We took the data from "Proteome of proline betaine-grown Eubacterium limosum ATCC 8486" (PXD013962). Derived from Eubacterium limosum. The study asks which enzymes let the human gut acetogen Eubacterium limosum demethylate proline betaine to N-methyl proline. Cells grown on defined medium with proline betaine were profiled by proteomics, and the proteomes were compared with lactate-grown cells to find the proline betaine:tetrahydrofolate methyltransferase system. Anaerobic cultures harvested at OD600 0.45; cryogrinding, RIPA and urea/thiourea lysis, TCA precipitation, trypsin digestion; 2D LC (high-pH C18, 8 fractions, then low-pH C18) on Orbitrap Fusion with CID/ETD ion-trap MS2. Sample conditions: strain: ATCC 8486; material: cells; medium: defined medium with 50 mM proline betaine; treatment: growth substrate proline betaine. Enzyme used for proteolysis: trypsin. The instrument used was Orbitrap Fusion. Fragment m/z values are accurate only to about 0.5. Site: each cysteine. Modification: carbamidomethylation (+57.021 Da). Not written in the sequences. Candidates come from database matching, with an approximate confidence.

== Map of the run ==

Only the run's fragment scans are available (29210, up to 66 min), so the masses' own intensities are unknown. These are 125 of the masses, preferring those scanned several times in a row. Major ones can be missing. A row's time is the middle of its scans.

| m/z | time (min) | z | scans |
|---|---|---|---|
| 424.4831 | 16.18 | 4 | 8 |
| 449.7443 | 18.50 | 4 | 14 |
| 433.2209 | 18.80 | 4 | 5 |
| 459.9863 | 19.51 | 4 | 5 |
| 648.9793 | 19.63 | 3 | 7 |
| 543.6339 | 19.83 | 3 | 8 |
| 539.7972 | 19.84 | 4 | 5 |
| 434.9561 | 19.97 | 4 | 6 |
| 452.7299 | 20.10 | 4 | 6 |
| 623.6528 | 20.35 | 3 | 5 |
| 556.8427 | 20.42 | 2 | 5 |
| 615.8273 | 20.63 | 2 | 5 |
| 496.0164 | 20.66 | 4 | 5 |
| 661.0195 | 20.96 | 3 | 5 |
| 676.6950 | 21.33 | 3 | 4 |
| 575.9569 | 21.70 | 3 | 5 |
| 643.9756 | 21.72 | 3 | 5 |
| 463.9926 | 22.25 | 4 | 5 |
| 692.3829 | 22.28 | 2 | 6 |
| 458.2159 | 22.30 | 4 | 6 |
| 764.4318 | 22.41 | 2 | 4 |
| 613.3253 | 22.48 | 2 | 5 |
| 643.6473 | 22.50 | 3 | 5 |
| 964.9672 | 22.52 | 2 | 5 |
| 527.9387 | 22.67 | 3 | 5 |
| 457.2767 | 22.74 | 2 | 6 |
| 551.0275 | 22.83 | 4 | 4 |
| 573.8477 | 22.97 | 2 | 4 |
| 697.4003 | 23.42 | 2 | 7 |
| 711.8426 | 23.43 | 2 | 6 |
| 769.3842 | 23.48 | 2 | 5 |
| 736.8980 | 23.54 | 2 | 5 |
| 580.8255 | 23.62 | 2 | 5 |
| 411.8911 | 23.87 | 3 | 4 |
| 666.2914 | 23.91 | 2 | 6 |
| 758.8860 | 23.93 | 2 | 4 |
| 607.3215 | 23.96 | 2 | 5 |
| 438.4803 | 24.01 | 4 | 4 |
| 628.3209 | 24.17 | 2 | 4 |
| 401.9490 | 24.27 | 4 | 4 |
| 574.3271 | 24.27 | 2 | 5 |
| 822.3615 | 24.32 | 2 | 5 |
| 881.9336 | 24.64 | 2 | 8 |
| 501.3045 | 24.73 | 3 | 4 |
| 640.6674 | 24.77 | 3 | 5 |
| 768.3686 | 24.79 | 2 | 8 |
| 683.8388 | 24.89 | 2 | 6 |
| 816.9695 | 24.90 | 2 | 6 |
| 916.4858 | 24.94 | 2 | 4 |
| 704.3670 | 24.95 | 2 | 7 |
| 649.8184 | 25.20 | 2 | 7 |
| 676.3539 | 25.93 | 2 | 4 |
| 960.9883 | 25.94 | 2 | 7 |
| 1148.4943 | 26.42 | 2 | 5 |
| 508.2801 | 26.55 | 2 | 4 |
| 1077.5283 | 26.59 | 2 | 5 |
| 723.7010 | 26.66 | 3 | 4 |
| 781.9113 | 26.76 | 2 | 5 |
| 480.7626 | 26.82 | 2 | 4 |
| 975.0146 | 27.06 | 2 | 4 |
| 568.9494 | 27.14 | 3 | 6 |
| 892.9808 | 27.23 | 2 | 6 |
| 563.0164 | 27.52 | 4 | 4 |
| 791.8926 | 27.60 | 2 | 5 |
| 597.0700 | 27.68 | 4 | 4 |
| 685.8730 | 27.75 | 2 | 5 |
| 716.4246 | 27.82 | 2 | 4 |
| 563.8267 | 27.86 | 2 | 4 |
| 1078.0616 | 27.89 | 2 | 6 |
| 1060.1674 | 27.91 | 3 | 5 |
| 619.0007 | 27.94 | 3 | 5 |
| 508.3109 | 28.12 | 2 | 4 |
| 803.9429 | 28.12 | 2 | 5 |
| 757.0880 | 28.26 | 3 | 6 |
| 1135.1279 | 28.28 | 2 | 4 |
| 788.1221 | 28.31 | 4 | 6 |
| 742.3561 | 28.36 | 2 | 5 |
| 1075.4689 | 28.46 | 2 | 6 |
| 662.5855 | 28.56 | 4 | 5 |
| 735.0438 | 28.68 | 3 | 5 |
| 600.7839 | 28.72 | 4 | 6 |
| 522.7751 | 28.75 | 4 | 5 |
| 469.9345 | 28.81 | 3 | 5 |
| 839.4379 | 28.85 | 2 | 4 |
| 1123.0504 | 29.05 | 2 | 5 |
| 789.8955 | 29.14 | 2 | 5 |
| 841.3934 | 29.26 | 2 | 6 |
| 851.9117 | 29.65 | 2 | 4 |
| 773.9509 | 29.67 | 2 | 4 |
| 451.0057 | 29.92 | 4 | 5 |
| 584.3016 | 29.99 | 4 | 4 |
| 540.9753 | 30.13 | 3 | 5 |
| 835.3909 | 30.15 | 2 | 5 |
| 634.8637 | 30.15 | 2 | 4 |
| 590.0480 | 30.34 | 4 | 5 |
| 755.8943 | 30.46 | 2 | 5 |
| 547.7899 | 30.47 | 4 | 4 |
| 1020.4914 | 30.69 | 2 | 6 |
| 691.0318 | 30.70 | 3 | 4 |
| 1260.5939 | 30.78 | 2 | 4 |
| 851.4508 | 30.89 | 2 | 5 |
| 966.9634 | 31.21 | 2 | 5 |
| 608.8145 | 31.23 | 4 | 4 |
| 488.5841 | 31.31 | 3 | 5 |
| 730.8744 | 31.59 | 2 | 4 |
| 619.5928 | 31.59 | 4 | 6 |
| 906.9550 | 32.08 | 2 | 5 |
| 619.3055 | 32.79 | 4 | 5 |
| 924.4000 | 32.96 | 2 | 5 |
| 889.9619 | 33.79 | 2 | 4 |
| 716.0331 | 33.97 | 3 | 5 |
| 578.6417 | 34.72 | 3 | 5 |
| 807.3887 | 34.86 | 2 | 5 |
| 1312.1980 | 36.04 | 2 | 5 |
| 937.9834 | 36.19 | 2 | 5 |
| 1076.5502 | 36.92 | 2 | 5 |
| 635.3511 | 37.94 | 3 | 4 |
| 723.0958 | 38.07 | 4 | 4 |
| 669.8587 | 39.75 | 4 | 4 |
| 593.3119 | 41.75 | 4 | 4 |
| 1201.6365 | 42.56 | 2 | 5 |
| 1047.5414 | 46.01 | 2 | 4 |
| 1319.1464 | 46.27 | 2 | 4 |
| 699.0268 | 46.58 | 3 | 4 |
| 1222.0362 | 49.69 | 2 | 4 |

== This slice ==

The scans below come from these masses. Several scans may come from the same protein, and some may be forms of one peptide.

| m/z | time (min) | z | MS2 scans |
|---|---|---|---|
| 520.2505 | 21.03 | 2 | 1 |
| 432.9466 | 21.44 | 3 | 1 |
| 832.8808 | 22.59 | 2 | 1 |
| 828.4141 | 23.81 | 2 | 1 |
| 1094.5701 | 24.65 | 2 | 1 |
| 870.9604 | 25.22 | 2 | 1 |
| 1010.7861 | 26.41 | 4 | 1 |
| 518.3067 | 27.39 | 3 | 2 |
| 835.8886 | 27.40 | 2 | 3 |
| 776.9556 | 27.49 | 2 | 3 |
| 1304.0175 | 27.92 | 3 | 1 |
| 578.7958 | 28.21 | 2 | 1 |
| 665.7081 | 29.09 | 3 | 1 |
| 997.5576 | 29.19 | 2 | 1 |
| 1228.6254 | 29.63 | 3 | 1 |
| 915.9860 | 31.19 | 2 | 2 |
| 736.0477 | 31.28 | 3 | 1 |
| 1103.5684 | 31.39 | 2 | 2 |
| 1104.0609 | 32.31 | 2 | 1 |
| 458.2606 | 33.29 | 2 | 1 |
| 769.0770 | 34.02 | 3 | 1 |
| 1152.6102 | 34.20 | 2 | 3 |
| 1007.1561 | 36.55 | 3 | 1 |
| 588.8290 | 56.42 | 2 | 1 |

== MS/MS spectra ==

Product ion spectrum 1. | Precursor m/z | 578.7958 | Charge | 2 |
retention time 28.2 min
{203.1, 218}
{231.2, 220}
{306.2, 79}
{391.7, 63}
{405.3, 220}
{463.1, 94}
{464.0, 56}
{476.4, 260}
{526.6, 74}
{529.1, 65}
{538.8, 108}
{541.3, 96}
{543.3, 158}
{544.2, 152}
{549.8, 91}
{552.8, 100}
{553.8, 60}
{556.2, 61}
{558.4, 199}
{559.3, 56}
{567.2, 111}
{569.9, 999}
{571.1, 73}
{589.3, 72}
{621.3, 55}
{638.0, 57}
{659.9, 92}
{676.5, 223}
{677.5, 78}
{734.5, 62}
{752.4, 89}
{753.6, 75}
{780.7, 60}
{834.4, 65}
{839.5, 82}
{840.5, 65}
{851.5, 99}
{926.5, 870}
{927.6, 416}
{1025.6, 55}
Plausible peptides:
  MVSYSLAVMR (confidence 99%)
Fragment ions: p-H2O++ = 569.9 | y8 = 926.5 | y8 iso1 = 927.6 | y4 = 476.4 | y6 = 676.5 | b2 = 231.2 | y3 = 405.3 | a2 = 203.1 | b8 = 851.5 | b7 = 752.4 | y7 = 839.5 | y2 = 306.2 | y6 iso1 = 677.5 | y5 = 589.3 | b8-NH3 = 834.4 | b7-H2O = 734.5 | y9 = 1025.6

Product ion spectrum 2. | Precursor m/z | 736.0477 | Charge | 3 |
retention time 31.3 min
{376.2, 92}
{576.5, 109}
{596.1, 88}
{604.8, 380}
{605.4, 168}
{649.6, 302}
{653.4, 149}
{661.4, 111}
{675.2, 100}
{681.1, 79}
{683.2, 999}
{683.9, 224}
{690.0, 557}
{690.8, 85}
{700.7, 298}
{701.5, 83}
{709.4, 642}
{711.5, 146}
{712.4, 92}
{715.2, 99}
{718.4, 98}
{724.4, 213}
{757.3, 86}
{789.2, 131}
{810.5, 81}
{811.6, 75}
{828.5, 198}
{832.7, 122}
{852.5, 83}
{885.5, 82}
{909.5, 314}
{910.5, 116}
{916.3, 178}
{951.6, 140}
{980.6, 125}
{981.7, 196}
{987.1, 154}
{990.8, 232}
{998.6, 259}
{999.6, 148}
Plausible peptides:
  IINMASVVGIGGNAGQANYAASK (confidence 99%)
Fragment ions: y15++ = 690.0 | y13++ = 604.8 | y9 = 909.5 | b14++ = 649.6 | b10 = 998.6 | y21++ = 990.8 | y7 = 724.4 | b8 = 828.5 | b19++ = 916.3 | b21++ = 987.1 | y6 = 653.4 | b10 iso1 = 999.6 | b7-H2O = 711.5 | b20++ = 951.6 | y17++ = 789.2 | b10-H2O or y10 = 980.6 | y18++ = 832.7 | y9 iso1 = 910.5 | y14++ = 661.4 | y12++ = 576.5 | y4 = 376.2 | y8 = 852.5 | b9 = 885.5 | b8-H2O = 810.5 | y15-H2O++ = 681.1

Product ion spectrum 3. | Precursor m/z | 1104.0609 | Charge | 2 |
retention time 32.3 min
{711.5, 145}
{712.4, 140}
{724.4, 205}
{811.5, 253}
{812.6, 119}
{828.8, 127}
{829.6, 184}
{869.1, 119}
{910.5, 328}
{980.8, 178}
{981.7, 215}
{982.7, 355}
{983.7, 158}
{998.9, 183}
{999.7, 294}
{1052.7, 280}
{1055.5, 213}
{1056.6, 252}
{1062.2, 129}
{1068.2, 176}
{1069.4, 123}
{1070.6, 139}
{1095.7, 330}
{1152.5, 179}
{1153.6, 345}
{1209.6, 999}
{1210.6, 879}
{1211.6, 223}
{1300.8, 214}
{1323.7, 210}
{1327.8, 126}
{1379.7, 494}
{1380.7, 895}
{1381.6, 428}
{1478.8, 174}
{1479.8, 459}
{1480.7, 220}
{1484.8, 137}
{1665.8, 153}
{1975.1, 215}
Plausible peptides:
  IINMASVVGIGGNAGQ(+0.98)ANYAASK (confidence 55%)
  IINMASVVGIGGNAGQAN(+0.98)YAASK (confidence 20%)
  IINMASVVGIGGN(+0.98)AGQANYAASK (confidence 10%)
Same sequence; the site is what is uncertain.
Fragment ions for the leading candidate: y13 = 1209.6 | y13 iso1 = 1210.6 | y15 = 1379.7 | y9 = 910.5 | b8-NH3 = 811.5 | b10-NH3 or y10 = 981.7 | b11 = 1055.5 | y7 = 724.4 | y12 = 1152.5 | b10-H2O = 980.8 | y16 = 1478.8 | b7-H2O = 711.5 | b8-NH3 iso1 = 812.6

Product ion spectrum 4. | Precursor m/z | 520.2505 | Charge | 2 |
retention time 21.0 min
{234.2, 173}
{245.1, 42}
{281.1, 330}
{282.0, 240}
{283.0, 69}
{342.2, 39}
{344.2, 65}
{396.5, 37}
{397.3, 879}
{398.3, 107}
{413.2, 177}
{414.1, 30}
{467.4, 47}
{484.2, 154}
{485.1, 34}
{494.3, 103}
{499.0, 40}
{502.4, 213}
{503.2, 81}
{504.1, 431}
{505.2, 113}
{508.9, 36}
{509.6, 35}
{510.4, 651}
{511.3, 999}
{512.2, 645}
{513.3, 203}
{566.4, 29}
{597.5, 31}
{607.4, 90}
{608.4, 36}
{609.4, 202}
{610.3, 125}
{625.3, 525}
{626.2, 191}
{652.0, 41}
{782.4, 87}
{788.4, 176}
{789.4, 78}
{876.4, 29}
Plausible peptides:
  EGDEVIYSK (confidence 98%)
Fragment ions: p-H2O++ = 511.3 | y3 = 397.3 | y4 = 510.4 | b6-H2O = 625.3 | y5 = 609.4 | b6-H2O iso1 = 626.2 | b4-H2O = 413.2 | b7-H2O = 788.4 | y2 = 234.2 | y3 iso1 = 398.3 | b7-H2O iso1 = 789.4 | b4-H2O iso1 = 414.1

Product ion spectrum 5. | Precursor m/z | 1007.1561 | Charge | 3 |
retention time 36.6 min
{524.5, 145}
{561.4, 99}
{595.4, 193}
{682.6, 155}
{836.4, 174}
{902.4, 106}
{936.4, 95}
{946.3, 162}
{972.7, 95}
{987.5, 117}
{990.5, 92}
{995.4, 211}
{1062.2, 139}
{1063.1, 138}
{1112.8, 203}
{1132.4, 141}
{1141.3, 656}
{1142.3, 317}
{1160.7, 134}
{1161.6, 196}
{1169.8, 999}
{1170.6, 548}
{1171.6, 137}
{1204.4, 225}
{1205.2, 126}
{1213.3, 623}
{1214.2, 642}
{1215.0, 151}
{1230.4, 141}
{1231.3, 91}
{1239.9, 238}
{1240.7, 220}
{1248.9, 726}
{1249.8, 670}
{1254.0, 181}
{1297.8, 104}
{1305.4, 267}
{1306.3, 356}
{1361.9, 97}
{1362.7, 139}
Plausible peptides:
  ALILLASGGTCNTDNPIMHCYGVDWLK (confidence 90%)
Fragment ions: y20++ = 1169.8 | y22++ = 1248.9 | y19++ = 1141.3 | y21++ = 1213.3 | y23++ = 1305.4 | y18++ = 1112.8 | b6 = 595.4 | b7 = 682.6 | b5 = 524.5 | b23++ = 1230.4 | y20-H2O++ or y9-NH3 = 1160.7 | y4 = 561.4 | y24++ = 1361.9 | b19++ = 990.5

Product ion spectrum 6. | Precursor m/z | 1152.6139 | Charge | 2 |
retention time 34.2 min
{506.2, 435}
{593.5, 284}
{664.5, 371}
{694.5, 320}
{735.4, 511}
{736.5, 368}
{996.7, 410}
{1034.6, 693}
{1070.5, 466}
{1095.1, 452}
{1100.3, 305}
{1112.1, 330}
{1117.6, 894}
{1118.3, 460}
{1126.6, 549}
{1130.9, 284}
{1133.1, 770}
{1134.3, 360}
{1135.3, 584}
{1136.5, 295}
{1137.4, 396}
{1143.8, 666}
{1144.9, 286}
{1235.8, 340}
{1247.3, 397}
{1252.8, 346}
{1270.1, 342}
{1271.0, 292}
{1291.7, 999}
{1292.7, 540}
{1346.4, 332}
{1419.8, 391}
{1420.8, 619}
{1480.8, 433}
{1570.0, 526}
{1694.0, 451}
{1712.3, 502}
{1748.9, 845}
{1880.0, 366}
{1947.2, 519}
Plausible peptides:
  LVVIMGGSQGAGSINNAAASFIAR (confidence 90%)
Fragment ions: y13 = 1291.7 | y19 = 1748.9 | y10 = 1034.6 | p-H2O++ = 1143.8 | y13 iso1 = 1292.7 | b17 = 1570.0 | y7 = 735.4 | b12 = 1070.5 | b19-H2O = 1694.0 | y4 = 506.2 | b16-H2O = 1480.8 | y15 = 1419.8 | y6 = 664.5 | y20 = 1880.0 | b14-H2O = 1252.8 | y11-NH3 = 1130.9 | y5 = 593.5

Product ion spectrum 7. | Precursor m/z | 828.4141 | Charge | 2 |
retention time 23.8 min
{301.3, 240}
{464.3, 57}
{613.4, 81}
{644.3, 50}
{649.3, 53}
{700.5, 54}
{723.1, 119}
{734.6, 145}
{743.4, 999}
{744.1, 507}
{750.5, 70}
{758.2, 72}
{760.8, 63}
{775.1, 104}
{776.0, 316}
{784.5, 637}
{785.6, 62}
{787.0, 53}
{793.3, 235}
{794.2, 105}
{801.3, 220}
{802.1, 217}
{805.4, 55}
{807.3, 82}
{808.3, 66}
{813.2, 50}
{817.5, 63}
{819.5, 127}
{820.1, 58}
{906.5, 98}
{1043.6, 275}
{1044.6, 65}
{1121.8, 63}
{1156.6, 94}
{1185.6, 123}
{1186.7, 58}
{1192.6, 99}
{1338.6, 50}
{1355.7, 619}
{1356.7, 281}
Plausible peptides:
  GIPTMIHEQNAYPGK (confidence 99%)
Fragment ions: y13++ = 743.4 | b12 = 1355.7 | b12 iso1 = 1356.7 | y9 = 1043.6 | y3 = 301.3 | y13-H2O++ = 734.6 | p-H2O++ = 819.5 | b11 = 1192.6 | y8 = 906.5 | y10 = 1156.6 | b6 = 613.4 | b7 = 750.5 | y9 iso1 = 1044.6 | b10 = 1121.8 | y4 = 464.3 | y6 = 649.3 | b12-NH3 = 1338.6 | y11++ = 644.3

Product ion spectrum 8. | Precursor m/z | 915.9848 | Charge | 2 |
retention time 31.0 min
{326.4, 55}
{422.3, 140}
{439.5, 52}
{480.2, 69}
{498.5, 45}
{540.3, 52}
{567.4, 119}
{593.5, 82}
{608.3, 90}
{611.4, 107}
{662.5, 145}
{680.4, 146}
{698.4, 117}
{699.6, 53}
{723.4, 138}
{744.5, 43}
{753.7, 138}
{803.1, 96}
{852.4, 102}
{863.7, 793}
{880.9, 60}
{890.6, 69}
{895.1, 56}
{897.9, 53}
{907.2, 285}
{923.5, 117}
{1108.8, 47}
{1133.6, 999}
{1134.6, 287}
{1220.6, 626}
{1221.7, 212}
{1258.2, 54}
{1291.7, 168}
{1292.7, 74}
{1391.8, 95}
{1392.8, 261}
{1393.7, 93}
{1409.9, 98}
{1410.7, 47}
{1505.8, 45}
Plausible peptides:
  ILVITASPLAEDSVSCR (confidence 99%)
Fragment ions: y10 = 1133.6 | y11 = 1220.6 | y10 iso1 = 1134.6 | p-H2O++ = 907.2 | y13 = 1392.8 | y11 iso1 = 1221.7 | y12 = 1291.7 | b7-H2O = 680.4 | y3 = 422.3 | y14++ = 753.7 | y6 = 723.4 | y10++ = 567.4 | b7 = 698.4 | y8 = 923.5 | b6 = 611.4 | y7 = 852.4 | b14 = 1409.9 | y15++ = 803.1 | b14-H2O = 1391.8 | y13 iso1 = 1393.7 | y5 = 608.3 | b6-H2O = 593.5 | b9-H2O = 890.6 | b3 = 326.4 | b7 iso1 = 699.6 | b5 = 540.3 | b4 = 439.5 | b11 = 1108.8 | y14 = 1505.8 | y14-H2O++ = 744.5

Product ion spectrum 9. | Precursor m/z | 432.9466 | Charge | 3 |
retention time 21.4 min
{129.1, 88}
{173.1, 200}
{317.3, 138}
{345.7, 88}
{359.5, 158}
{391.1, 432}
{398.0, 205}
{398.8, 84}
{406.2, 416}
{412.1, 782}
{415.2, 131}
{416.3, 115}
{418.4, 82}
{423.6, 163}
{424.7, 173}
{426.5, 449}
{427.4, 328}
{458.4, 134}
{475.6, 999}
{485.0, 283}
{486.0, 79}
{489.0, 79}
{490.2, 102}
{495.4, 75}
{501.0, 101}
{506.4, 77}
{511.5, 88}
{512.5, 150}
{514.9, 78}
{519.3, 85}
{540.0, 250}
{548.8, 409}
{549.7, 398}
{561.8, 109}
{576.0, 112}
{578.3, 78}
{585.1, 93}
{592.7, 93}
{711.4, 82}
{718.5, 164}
Plausible peptides:
  SLKPLGDKVVIK (confidence 99%)
Fragment ions: b4 = 426.5 | y10++ = 548.8 | y9++ = 485.0 | y3 = 359.5 | y4 = 458.4 | b11++ = 576.0 | b10++ = 519.3 | b7 = 711.4

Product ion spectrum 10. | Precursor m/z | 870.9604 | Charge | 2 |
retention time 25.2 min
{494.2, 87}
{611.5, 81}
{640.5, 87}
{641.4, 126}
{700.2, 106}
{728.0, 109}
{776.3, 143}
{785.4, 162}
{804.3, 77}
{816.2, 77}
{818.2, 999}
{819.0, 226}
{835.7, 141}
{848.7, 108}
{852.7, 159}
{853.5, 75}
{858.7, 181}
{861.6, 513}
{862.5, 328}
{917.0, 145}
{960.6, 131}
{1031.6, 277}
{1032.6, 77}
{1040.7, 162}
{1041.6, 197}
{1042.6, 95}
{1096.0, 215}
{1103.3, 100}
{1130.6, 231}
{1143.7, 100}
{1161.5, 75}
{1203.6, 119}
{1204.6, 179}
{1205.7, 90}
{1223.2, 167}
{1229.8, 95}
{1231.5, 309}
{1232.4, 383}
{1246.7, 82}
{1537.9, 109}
Plausible peptides:
  PQQGTVVAVGSGEIVDGK (confidence 90%)
Fragment ions: y9 = 861.6 | y11 = 1031.6 | y12 = 1130.6 | y10 = 960.6 | b16 = 1537.9 | y13 = 1229.8 | b5-H2O = 494.2 | b6 = 611.5 | y11 iso1 = 1032.6 | y8 = 804.3

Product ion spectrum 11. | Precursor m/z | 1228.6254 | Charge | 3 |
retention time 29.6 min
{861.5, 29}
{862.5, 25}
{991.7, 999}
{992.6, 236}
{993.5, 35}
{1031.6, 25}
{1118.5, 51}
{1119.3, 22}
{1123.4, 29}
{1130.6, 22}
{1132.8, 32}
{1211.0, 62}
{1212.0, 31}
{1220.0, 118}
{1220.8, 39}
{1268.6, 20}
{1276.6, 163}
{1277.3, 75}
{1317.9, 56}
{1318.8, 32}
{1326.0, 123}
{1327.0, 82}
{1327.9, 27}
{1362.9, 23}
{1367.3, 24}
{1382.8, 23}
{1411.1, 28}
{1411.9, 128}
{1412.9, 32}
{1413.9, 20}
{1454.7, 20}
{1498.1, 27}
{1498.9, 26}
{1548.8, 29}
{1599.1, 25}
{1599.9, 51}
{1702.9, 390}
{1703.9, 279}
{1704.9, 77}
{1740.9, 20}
Plausible peptides:
  EEEVTTSSGIVLPGSAQEKPQQ(+0.98)GTVVAVGSGEIVDGK (confidence 30%)
  EEEVTTSSGIVLPGSAQEKPQ(+0.98)QGTVVAVGSGEIVDGK (confidence 30%)
  EEEVTTSSGIVLPGSAQ(+0.98)EKPQQGTVVAVGSGEIVDGK (confidence 20%)
Same sequence; the site is what is uncertain.
Fragment ions for the leading candidate: y26++ = 1276.6 | y27++ = 1326.0 | y25++ or b24-NH3++ = 1220.0 | y9 = 861.5 | y32++ = 1548.8 | y11 = 1031.6 | y28++ = 1382.8 | b27++ = 1362.9 | y12 = 1130.6 | b35++ = 1740.9 | y30++ = 1454.7

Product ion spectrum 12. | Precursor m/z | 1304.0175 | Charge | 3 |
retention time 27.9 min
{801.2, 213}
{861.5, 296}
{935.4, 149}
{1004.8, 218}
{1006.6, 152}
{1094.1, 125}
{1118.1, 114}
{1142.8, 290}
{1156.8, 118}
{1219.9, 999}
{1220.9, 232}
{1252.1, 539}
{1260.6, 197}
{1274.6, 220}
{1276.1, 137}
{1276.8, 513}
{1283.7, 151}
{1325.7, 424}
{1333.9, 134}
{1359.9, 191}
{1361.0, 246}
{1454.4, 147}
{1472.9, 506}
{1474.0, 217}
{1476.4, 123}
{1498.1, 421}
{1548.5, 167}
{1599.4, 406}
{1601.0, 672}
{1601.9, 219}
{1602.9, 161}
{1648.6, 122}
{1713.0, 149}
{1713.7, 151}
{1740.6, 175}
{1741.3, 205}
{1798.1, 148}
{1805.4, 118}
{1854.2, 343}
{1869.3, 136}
Plausible peptides:
  VKEEEVTTSSGIVLPGSAQEKPQQGTVVAVGSGEIVDGK (confidence 90%)
Fragment ions: y25++ = 1219.9 | b14 = 1472.9 | y27++ = 1325.7 | y31++ = 1498.1 | b37++ = 1854.2 | y9 = 861.5 | y23++ = 1142.8 | b14 iso1 = 1474.0 | b12 = 1260.6 | b13 = 1359.9 | y32++ = 1548.5 | y35++ = 1713.0 | y19++ = 935.4 | y30++ = 1454.4 | y26++ = 1276.1 | y19 = 1869.3 | y34++ = 1648.6

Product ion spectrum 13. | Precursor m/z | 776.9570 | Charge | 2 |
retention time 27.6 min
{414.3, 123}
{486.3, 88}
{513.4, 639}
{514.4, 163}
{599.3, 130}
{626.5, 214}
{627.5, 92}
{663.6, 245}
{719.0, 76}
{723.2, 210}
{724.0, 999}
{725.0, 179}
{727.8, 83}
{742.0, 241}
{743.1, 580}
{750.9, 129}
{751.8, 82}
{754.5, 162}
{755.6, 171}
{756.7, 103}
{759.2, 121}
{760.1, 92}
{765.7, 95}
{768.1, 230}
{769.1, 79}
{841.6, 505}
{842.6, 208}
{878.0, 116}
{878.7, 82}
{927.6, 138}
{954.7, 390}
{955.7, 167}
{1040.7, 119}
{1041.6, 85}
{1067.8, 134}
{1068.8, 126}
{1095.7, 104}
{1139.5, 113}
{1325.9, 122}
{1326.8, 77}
Plausible peptides:
  VQEEILSQIPLKR (confidence 99%)
Fragment ions: y4 = 513.4 | y7 = 841.6 | y8 = 954.7 | y11++ = 663.6 | p-H2O++ = 768.1 | y5 = 626.5 | y7 iso1 = 842.6 | y8 iso1 = 955.7 | y4 iso1 = 514.4 | y6 = 754.5 | b8 = 927.6 | y9 = 1067.8 | b5 = 599.3 | y11 = 1325.9 | b9 = 1040.7 | y5 iso1 = 627.5 | b4 = 486.3 | b9 iso1 = 1041.6 | y11 iso1 = 1326.8

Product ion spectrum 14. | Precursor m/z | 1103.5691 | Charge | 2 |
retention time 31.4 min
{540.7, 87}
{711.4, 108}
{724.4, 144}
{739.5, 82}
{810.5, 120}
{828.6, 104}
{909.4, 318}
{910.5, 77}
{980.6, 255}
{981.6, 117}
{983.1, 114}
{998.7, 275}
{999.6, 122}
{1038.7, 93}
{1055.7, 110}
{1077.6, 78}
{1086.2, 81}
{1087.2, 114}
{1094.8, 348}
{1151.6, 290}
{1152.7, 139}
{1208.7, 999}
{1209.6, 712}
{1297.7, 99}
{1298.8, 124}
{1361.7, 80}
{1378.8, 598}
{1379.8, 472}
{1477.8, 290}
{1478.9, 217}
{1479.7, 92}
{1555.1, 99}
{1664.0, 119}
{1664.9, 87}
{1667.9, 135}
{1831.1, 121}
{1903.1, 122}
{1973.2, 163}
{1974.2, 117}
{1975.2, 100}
The same neutral mass as scan 2, in a different charge state and at about the same time. Recurring here: scan 2's b8, b10, y7 and y9.
Plausible peptides:
  IINMASVVGIGGNAGQANYAASK (confidence 99%)
Fragment ions: y13 = 1208.7 | y13 iso1 = 1209.6 | y15 = 1378.8 | y15 iso1 = 1379.8 | y9 = 909.4 | y12 = 1151.6 | y16 = 1477.8 | b10 = 998.7 | y10 = 980.6 | y16 iso1 = 1478.9 | b21 = 1973.2 | y7 = 724.4 | y12 iso1 = 1152.7 | b18 = 1667.9 | b10 iso1 = 999.6 | b19 = 1831.1 | b8-H2O = 810.5 | y18 = 1664.0 | b21 iso1 = 1974.2 | b11 = 1055.7 | b7-H2O = 711.4 | b8 = 828.6 | b14 = 1297.7 | b11-NH3 = 1038.7 | y18 iso1 = 1664.9 | y16++ = 739.5 | y15-NH3 = 1361.7 | y11-NH3 = 1077.6 | y9 iso1 = 910.5

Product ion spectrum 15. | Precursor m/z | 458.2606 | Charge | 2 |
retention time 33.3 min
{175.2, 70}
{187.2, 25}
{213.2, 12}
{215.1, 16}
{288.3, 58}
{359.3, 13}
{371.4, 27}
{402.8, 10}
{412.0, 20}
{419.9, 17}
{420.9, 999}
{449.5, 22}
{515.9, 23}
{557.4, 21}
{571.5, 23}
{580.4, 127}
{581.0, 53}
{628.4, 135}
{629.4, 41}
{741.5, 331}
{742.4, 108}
Plausible peptides:
  QSDILAIVG (confidence 90%)
Fragment ions: b7 = 741.5 | b6 = 628.4 | b7 iso1 = 742.4 | y2 = 175.2 | y3 = 288.3 | b6 iso1 = 629.4 | p-H2O++ = 449.5 | b5 = 557.4

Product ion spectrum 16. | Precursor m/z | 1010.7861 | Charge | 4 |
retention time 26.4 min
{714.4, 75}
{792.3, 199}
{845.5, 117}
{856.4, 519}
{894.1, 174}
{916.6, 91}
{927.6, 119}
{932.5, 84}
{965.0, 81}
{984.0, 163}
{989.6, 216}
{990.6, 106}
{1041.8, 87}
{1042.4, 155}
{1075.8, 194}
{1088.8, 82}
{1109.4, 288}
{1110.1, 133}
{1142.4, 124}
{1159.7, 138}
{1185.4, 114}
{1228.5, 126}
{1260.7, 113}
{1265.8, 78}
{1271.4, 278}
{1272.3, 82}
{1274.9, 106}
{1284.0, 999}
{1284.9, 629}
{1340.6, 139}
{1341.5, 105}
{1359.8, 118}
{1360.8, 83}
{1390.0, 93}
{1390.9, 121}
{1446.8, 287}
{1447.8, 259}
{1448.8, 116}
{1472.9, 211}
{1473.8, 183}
Plausible peptides:
  VKEEEVTTSSGIVLPGSAQEKPQQGTVVAVGSGEIVDGKK isolated at M+2 (confidence 75%)
Fragment ions: y26++ = 1284.0 | y26+++ = 856.4 | y38+++ = 1271.4 | y10 = 989.6 | b14 = 1472.9 | b14 iso1 = 1473.8 | y27++ = 1340.6 | y12 = 1159.7 | b27++ = 1390.9 | b13 = 1359.8 | y8 = 845.5 | y36+++ = 1185.4 | b12 = 1260.7 | y26-H2O++ = 1274.9 | y10 iso1 = 990.6 | y28++ = 1390.0 | b8 = 916.6 | y9 = 932.5 | b13 iso1 = 1360.8 | y11 = 1088.8 | b6 = 714.4

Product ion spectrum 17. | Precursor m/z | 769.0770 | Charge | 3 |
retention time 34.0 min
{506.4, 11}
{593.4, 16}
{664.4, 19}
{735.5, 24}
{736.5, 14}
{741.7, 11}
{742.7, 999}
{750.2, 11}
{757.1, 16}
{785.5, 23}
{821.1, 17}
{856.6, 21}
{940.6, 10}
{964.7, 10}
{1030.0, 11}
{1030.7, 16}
Plausible peptides:
  LVVIMGGSQGAGSINNAAASFIAR isolated at M+1 (confidence 90%)
Fragment ions: y7 = 735.5 | b17++ = 785.5 | b19++ = 856.6 | y7 iso1 = 736.5

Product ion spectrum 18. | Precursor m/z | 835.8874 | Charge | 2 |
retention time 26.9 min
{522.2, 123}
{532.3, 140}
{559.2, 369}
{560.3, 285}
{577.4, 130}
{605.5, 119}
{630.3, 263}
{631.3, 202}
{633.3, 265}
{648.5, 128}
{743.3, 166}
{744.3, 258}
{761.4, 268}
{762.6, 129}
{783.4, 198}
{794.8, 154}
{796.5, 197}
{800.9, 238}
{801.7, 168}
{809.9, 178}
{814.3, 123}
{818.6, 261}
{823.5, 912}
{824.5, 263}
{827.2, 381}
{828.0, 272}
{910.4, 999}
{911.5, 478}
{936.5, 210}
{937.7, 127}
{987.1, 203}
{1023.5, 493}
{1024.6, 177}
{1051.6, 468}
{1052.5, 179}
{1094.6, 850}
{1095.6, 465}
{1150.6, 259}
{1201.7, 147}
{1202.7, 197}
Plausible peptides:
  EGYNIAINYN(+0.98)GNAEK (confidence 65%)
  EGYNIAINYNGN(+0.98)AEK (confidence 20%)
Same sequence; the site is what is uncertain.
Fragment ions for the leading candidate: y8 = 910.4 | y10 = 1094.6 | y9 = 1023.5 | y8 iso1 = 911.5 | y10 iso1 = 1095.6 | p-H2O++ = 827.2 | b5-H2O = 559.2 | b7 = 761.4 | y6 = 633.3 | b6-H2O = 630.3 | b7-NH3 = 744.3 | y7 = 796.5 | y9 iso1 = 1024.6 | b5 = 577.4 | b7 iso1 = 762.6

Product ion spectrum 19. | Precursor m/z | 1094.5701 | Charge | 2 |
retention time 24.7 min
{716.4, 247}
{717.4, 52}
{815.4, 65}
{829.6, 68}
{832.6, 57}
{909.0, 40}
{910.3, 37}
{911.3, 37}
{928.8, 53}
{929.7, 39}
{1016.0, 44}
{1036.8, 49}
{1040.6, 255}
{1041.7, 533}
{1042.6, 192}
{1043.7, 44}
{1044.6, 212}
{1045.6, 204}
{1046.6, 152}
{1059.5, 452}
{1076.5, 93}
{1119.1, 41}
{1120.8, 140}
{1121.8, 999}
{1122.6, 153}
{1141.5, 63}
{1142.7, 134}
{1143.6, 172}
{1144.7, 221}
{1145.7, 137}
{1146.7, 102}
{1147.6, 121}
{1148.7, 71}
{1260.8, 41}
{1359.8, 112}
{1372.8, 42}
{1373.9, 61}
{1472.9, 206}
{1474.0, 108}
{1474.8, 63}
Compared with scan 12, the neutral mass is about 1721.91 Da lighter. The peaks in common include scan 12's b12, b13 and b14.
Plausible peptides:
  VKEEEVTTSSGIVLPGSAQEK (confidence 90%)
Fragment ions: y10 = 1041.7 | y7 = 716.4 | b14 = 1472.9 | y10 iso1 = 1042.6 | b11 = 1147.6 | b13 = 1359.8 | b14 iso1 = 1474.0 | b11 iso1 = 1148.7 | y8 = 829.6 | b7 = 815.4 | y14 = 1373.9 | y7 iso1 = 717.4 | b12 = 1260.8

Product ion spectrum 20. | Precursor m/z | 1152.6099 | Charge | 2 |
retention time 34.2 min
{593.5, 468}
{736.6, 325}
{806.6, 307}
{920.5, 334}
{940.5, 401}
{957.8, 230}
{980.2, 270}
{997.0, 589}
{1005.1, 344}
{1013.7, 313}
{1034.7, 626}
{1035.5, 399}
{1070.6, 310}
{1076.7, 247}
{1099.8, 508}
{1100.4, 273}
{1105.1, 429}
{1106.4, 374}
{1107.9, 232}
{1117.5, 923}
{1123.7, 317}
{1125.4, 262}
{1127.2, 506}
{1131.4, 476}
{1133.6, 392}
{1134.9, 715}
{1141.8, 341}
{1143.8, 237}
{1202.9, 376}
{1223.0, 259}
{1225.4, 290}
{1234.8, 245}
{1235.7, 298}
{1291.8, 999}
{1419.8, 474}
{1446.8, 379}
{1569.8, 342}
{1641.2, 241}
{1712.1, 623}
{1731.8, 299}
The same precursor as scan 6 and at about the same time. Shared peaks include scan 6's b12, b17, y5, y10, y13 and y15.
Plausible peptides:
  LVVIMGGSQGAGSINNAAASFIAR (confidence 90%)
Fragment ions: y13 = 1291.8 | y10 = 1034.7 | b19 = 1712.1 | y21++ = 997.0 | y15 = 1419.8 | y5 = 593.5 | y20++ = 940.5 | y10 iso1 = 1035.5 | b17 = 1569.8 | y9 = 920.5 | b11 = 1013.7 | b12 = 1070.6 | y8 = 806.6 | y12 = 1234.8 | b18 = 1641.2 | p-H2O++ = 1143.8

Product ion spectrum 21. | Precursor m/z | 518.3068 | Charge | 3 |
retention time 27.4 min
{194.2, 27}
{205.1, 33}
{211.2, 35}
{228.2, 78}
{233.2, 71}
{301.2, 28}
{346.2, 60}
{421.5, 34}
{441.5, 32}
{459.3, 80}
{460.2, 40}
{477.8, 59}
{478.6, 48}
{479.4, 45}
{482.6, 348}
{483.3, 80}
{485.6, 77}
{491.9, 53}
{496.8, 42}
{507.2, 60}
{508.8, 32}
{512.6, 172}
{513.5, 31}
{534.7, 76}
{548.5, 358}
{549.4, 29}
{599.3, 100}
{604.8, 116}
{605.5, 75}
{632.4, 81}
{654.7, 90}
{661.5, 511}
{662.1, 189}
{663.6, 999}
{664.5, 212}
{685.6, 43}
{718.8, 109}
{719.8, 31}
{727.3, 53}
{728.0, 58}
Plausible peptides:
  VQEEILSQIPLKR (confidence 99%)
Fragment ions: y11++ = 663.6 | p-H2O+++ = 512.6 | y12-H2O++ or y12-NH3++ = 718.8 | b5 = 599.3 | y11-H2O++ = 654.7 | b2 = 228.2 | y8++ = 477.8

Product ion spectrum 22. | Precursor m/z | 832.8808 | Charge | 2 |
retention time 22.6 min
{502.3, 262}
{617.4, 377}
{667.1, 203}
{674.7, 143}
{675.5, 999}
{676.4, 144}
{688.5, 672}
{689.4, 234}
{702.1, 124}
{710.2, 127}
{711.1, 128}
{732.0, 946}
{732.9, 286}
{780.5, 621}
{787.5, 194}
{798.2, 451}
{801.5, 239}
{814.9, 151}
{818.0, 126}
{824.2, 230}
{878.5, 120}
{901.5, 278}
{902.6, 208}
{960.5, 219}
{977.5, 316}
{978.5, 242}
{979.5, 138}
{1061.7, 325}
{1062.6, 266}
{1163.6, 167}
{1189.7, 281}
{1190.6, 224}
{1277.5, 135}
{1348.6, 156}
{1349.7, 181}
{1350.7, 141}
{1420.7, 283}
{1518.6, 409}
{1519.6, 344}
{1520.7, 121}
Plausible peptides:
  AMICQCNVADNAAVK (confidence 99%)
Fragment ions: y12++ = 675.5 | y13++ = 732.0 | y7 = 688.5 | b14 = 1518.6 | y6 = 617.4 | b14 iso1 = 1519.6 | y10 = 1061.7 | b8 = 977.5 | y11 = 1189.7 | y9 = 901.5 | y10 iso1 = 1062.6 | y5 = 502.3 | b8 iso1 = 978.5 | y7 iso1 = 689.4 | p-H2O++ = 824.2 | y11 iso1 = 1190.6 | b8-NH3 = 960.5 | y8 = 787.5 | y12 = 1349.7 | b10 = 1163.6 | b12 = 1348.6 | y12 iso1 = 1350.7 | b11 = 1277.5 | b7 = 878.5

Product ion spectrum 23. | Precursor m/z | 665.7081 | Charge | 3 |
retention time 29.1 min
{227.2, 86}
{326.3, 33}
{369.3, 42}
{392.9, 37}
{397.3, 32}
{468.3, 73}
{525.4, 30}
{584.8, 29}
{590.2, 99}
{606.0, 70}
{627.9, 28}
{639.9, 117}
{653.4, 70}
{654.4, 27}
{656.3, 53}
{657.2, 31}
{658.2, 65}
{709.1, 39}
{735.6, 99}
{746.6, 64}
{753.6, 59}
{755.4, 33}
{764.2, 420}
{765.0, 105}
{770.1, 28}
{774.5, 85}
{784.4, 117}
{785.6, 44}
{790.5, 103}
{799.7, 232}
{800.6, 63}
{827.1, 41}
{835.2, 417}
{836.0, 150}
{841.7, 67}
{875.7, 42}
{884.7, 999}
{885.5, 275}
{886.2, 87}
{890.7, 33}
Plausible peptides:
  ILVAAGGTGGHIYPGLAIADK isolated at M+1 (confidence 99%)
Fragment ions: y19++ = 884.7 | y16++ = 764.2 | y18++ = 835.2 | y17++ = 799.7 | y8 = 784.4 | y17-H2O++ = 790.5 | y19+++ or y11-H2O++ = 590.2 | y15++ = 735.6 | b2 = 227.2 | b5 = 468.3 | b13++ = 606.0 | y13++ = 656.3 | y8 iso1 = 785.6 | y8++ = 392.9 | b3 = 326.3 | b4 = 397.3 | b6 = 525.4

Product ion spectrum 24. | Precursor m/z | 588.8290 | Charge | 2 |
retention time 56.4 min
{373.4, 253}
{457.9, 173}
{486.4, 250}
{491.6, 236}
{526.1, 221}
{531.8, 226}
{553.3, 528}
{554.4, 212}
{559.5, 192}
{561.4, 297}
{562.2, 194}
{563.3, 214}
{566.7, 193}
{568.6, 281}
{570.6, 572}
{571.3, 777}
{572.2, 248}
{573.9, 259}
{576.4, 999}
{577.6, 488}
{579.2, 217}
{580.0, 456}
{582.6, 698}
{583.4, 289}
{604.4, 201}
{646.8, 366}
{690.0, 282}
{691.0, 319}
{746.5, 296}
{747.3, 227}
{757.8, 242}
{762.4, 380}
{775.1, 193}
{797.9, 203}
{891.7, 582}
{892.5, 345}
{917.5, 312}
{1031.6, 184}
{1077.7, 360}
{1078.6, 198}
Plausible peptides:
  VGEEEFLILK (confidence 99%)
Fragment ions: y7 = 891.7 | p-H2O++ = 580.0 | y6 = 762.4 | y9 = 1077.7 | y7 iso1 = 892.5 | b8 = 917.5 | y3 = 373.4 | y4 = 486.4 | y9 iso1 = 1078.6

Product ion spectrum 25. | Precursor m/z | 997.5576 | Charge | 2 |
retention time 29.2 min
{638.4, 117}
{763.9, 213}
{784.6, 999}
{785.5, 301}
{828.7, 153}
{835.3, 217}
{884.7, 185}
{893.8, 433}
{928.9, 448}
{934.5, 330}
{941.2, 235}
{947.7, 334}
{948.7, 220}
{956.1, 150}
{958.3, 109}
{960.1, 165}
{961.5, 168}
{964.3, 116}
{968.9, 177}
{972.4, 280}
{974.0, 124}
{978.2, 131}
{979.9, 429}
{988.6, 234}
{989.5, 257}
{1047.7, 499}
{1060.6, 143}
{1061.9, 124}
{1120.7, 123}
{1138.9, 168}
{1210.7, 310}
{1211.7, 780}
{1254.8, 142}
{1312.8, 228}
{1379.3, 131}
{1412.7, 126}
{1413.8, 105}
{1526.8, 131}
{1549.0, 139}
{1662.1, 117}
Plausible peptides:
  ILVAAGGTGGHIYPGLAIADK (confidence 99%)
Fragment ions: y8 = 784.6 | b12 = 1047.7 | y9 = 947.7 | b11 = 934.5 | b13 = 1210.7 | y8 iso1 = 785.5 | p-NH3++ = 989.5 | y20++ = 941.2 | p-H2O++ = 988.6 | y9 iso1 = 948.7 | y18++ = 835.3 | y16++ = 763.9 | y19++ = 884.7 | y10 = 1060.6 | y12 = 1254.8 | b17 = 1549.0 | y16 = 1526.8 | y14 = 1412.7 | b18 = 1662.1 | y14 iso1 = 1413.8

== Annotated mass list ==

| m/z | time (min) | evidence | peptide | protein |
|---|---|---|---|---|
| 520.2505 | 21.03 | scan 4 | EGDEVIYSK | groES |
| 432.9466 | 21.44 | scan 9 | SLKPLGDKVVIK | groES |
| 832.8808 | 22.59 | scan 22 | AMICQCNVADNAAVK | fabG |
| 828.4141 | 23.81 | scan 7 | GIPTMIHEQNAYPGK | murG |
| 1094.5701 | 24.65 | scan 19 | VKEEEVTTSSGIVLPGSAQEK | groES |
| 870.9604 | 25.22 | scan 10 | PQQGTVVAVGSGEIVDGK | groES |
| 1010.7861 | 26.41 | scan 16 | VKEEEVTTSSGIVLPGSAQEKPQQGTVVAVGSGEIVDGKK isolated at M+2 (uncertain) | groES, if the peptide is right |
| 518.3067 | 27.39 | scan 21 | VQEEILSQIPLKR | fabG |
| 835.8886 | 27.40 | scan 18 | EGYNIAINYN(+0.98)GNAEK (site uncertain) | fabG |
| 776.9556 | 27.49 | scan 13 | VQEEILSQIPLKR | fabG |
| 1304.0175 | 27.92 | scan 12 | VKEEEVTTSSGIVLPGSAQEKPQQGTVVAVGSGEIVDGK | groES |
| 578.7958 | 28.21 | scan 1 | MVSYSLAVMR | azoR |
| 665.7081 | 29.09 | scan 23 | ILVAAGGTGGHIYPGLAIADK isolated at M+1 | murG |
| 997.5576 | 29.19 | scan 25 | ILVAAGGTGGHIYPGLAIADK | murG |
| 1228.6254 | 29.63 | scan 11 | EEEVTTSSGIVLPGSAQEKPQQ(+0.98)GTVVAVGSGEIVDGK (only a guess) | groES, if the peptide is right |
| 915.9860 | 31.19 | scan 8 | ILVITASPLAEDSVSCR | azoR |
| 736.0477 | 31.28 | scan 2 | IINMASVVGIGGNAGQANYAASK | fabG |
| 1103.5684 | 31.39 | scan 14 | IINMASVVGIGGNAGQANYAASK | fabG |
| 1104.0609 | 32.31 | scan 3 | IINMASVVGIGGNAGQ(+0.98)ANYAASK (site uncertain) | fabG |
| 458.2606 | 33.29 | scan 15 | QSDILAIVG | groES |
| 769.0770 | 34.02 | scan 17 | LVVIMGGSQGAGSINNAAASFIAR isolated at M+1 | murG |
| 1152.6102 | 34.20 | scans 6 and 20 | LVVIMGGSQGAGSINNAAASFIAR | murG |
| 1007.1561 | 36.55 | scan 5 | ALILLASGGTCNTDNPIMHCYGVDWLK | azoR |
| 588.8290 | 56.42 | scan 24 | VGEEEFLILK | groES |

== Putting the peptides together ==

- Scans 1, 5 and 8: 3 peptides of FMN dependent NADH:quinone oxidoreductase (azoR, A0AAC9QUK1). These scans cover residues 4-20, 101-110 and 131-157 of its 201 residues.
- Scans 2, 3, 13, 14, 18, 21 and 22: 4 peptides of 3-oxoacyl-[acyl-carrier-protein] reductase (fabG, A0AAC9W4D5). These scans cover residues 28-42, 57-71, 137-159 and 200-212 of its 247 residues.
- Scans 4, 9, 10, 12, 15, 19 and 24: 7 peptides of Co-chaperonin GroES (groES, A0AAC9W3J5). These scans cover residues 2-52, 60-68 and 76-94 of its 94 residues. Scans 11 and 16 may belong here too.
- Scans 6, 7, 17, 20, 23 and 25: 3 peptides of UDP-N-acetylglucosamine--N-acetylmuramyl-(pentapeptide) pyrophosphoryl-undecaprenol N-acetylglucosamine transferase (murG, A0AAC9W4V4). These scans cover residues 3-23, 115-129 and 188-211 of its 368 residues.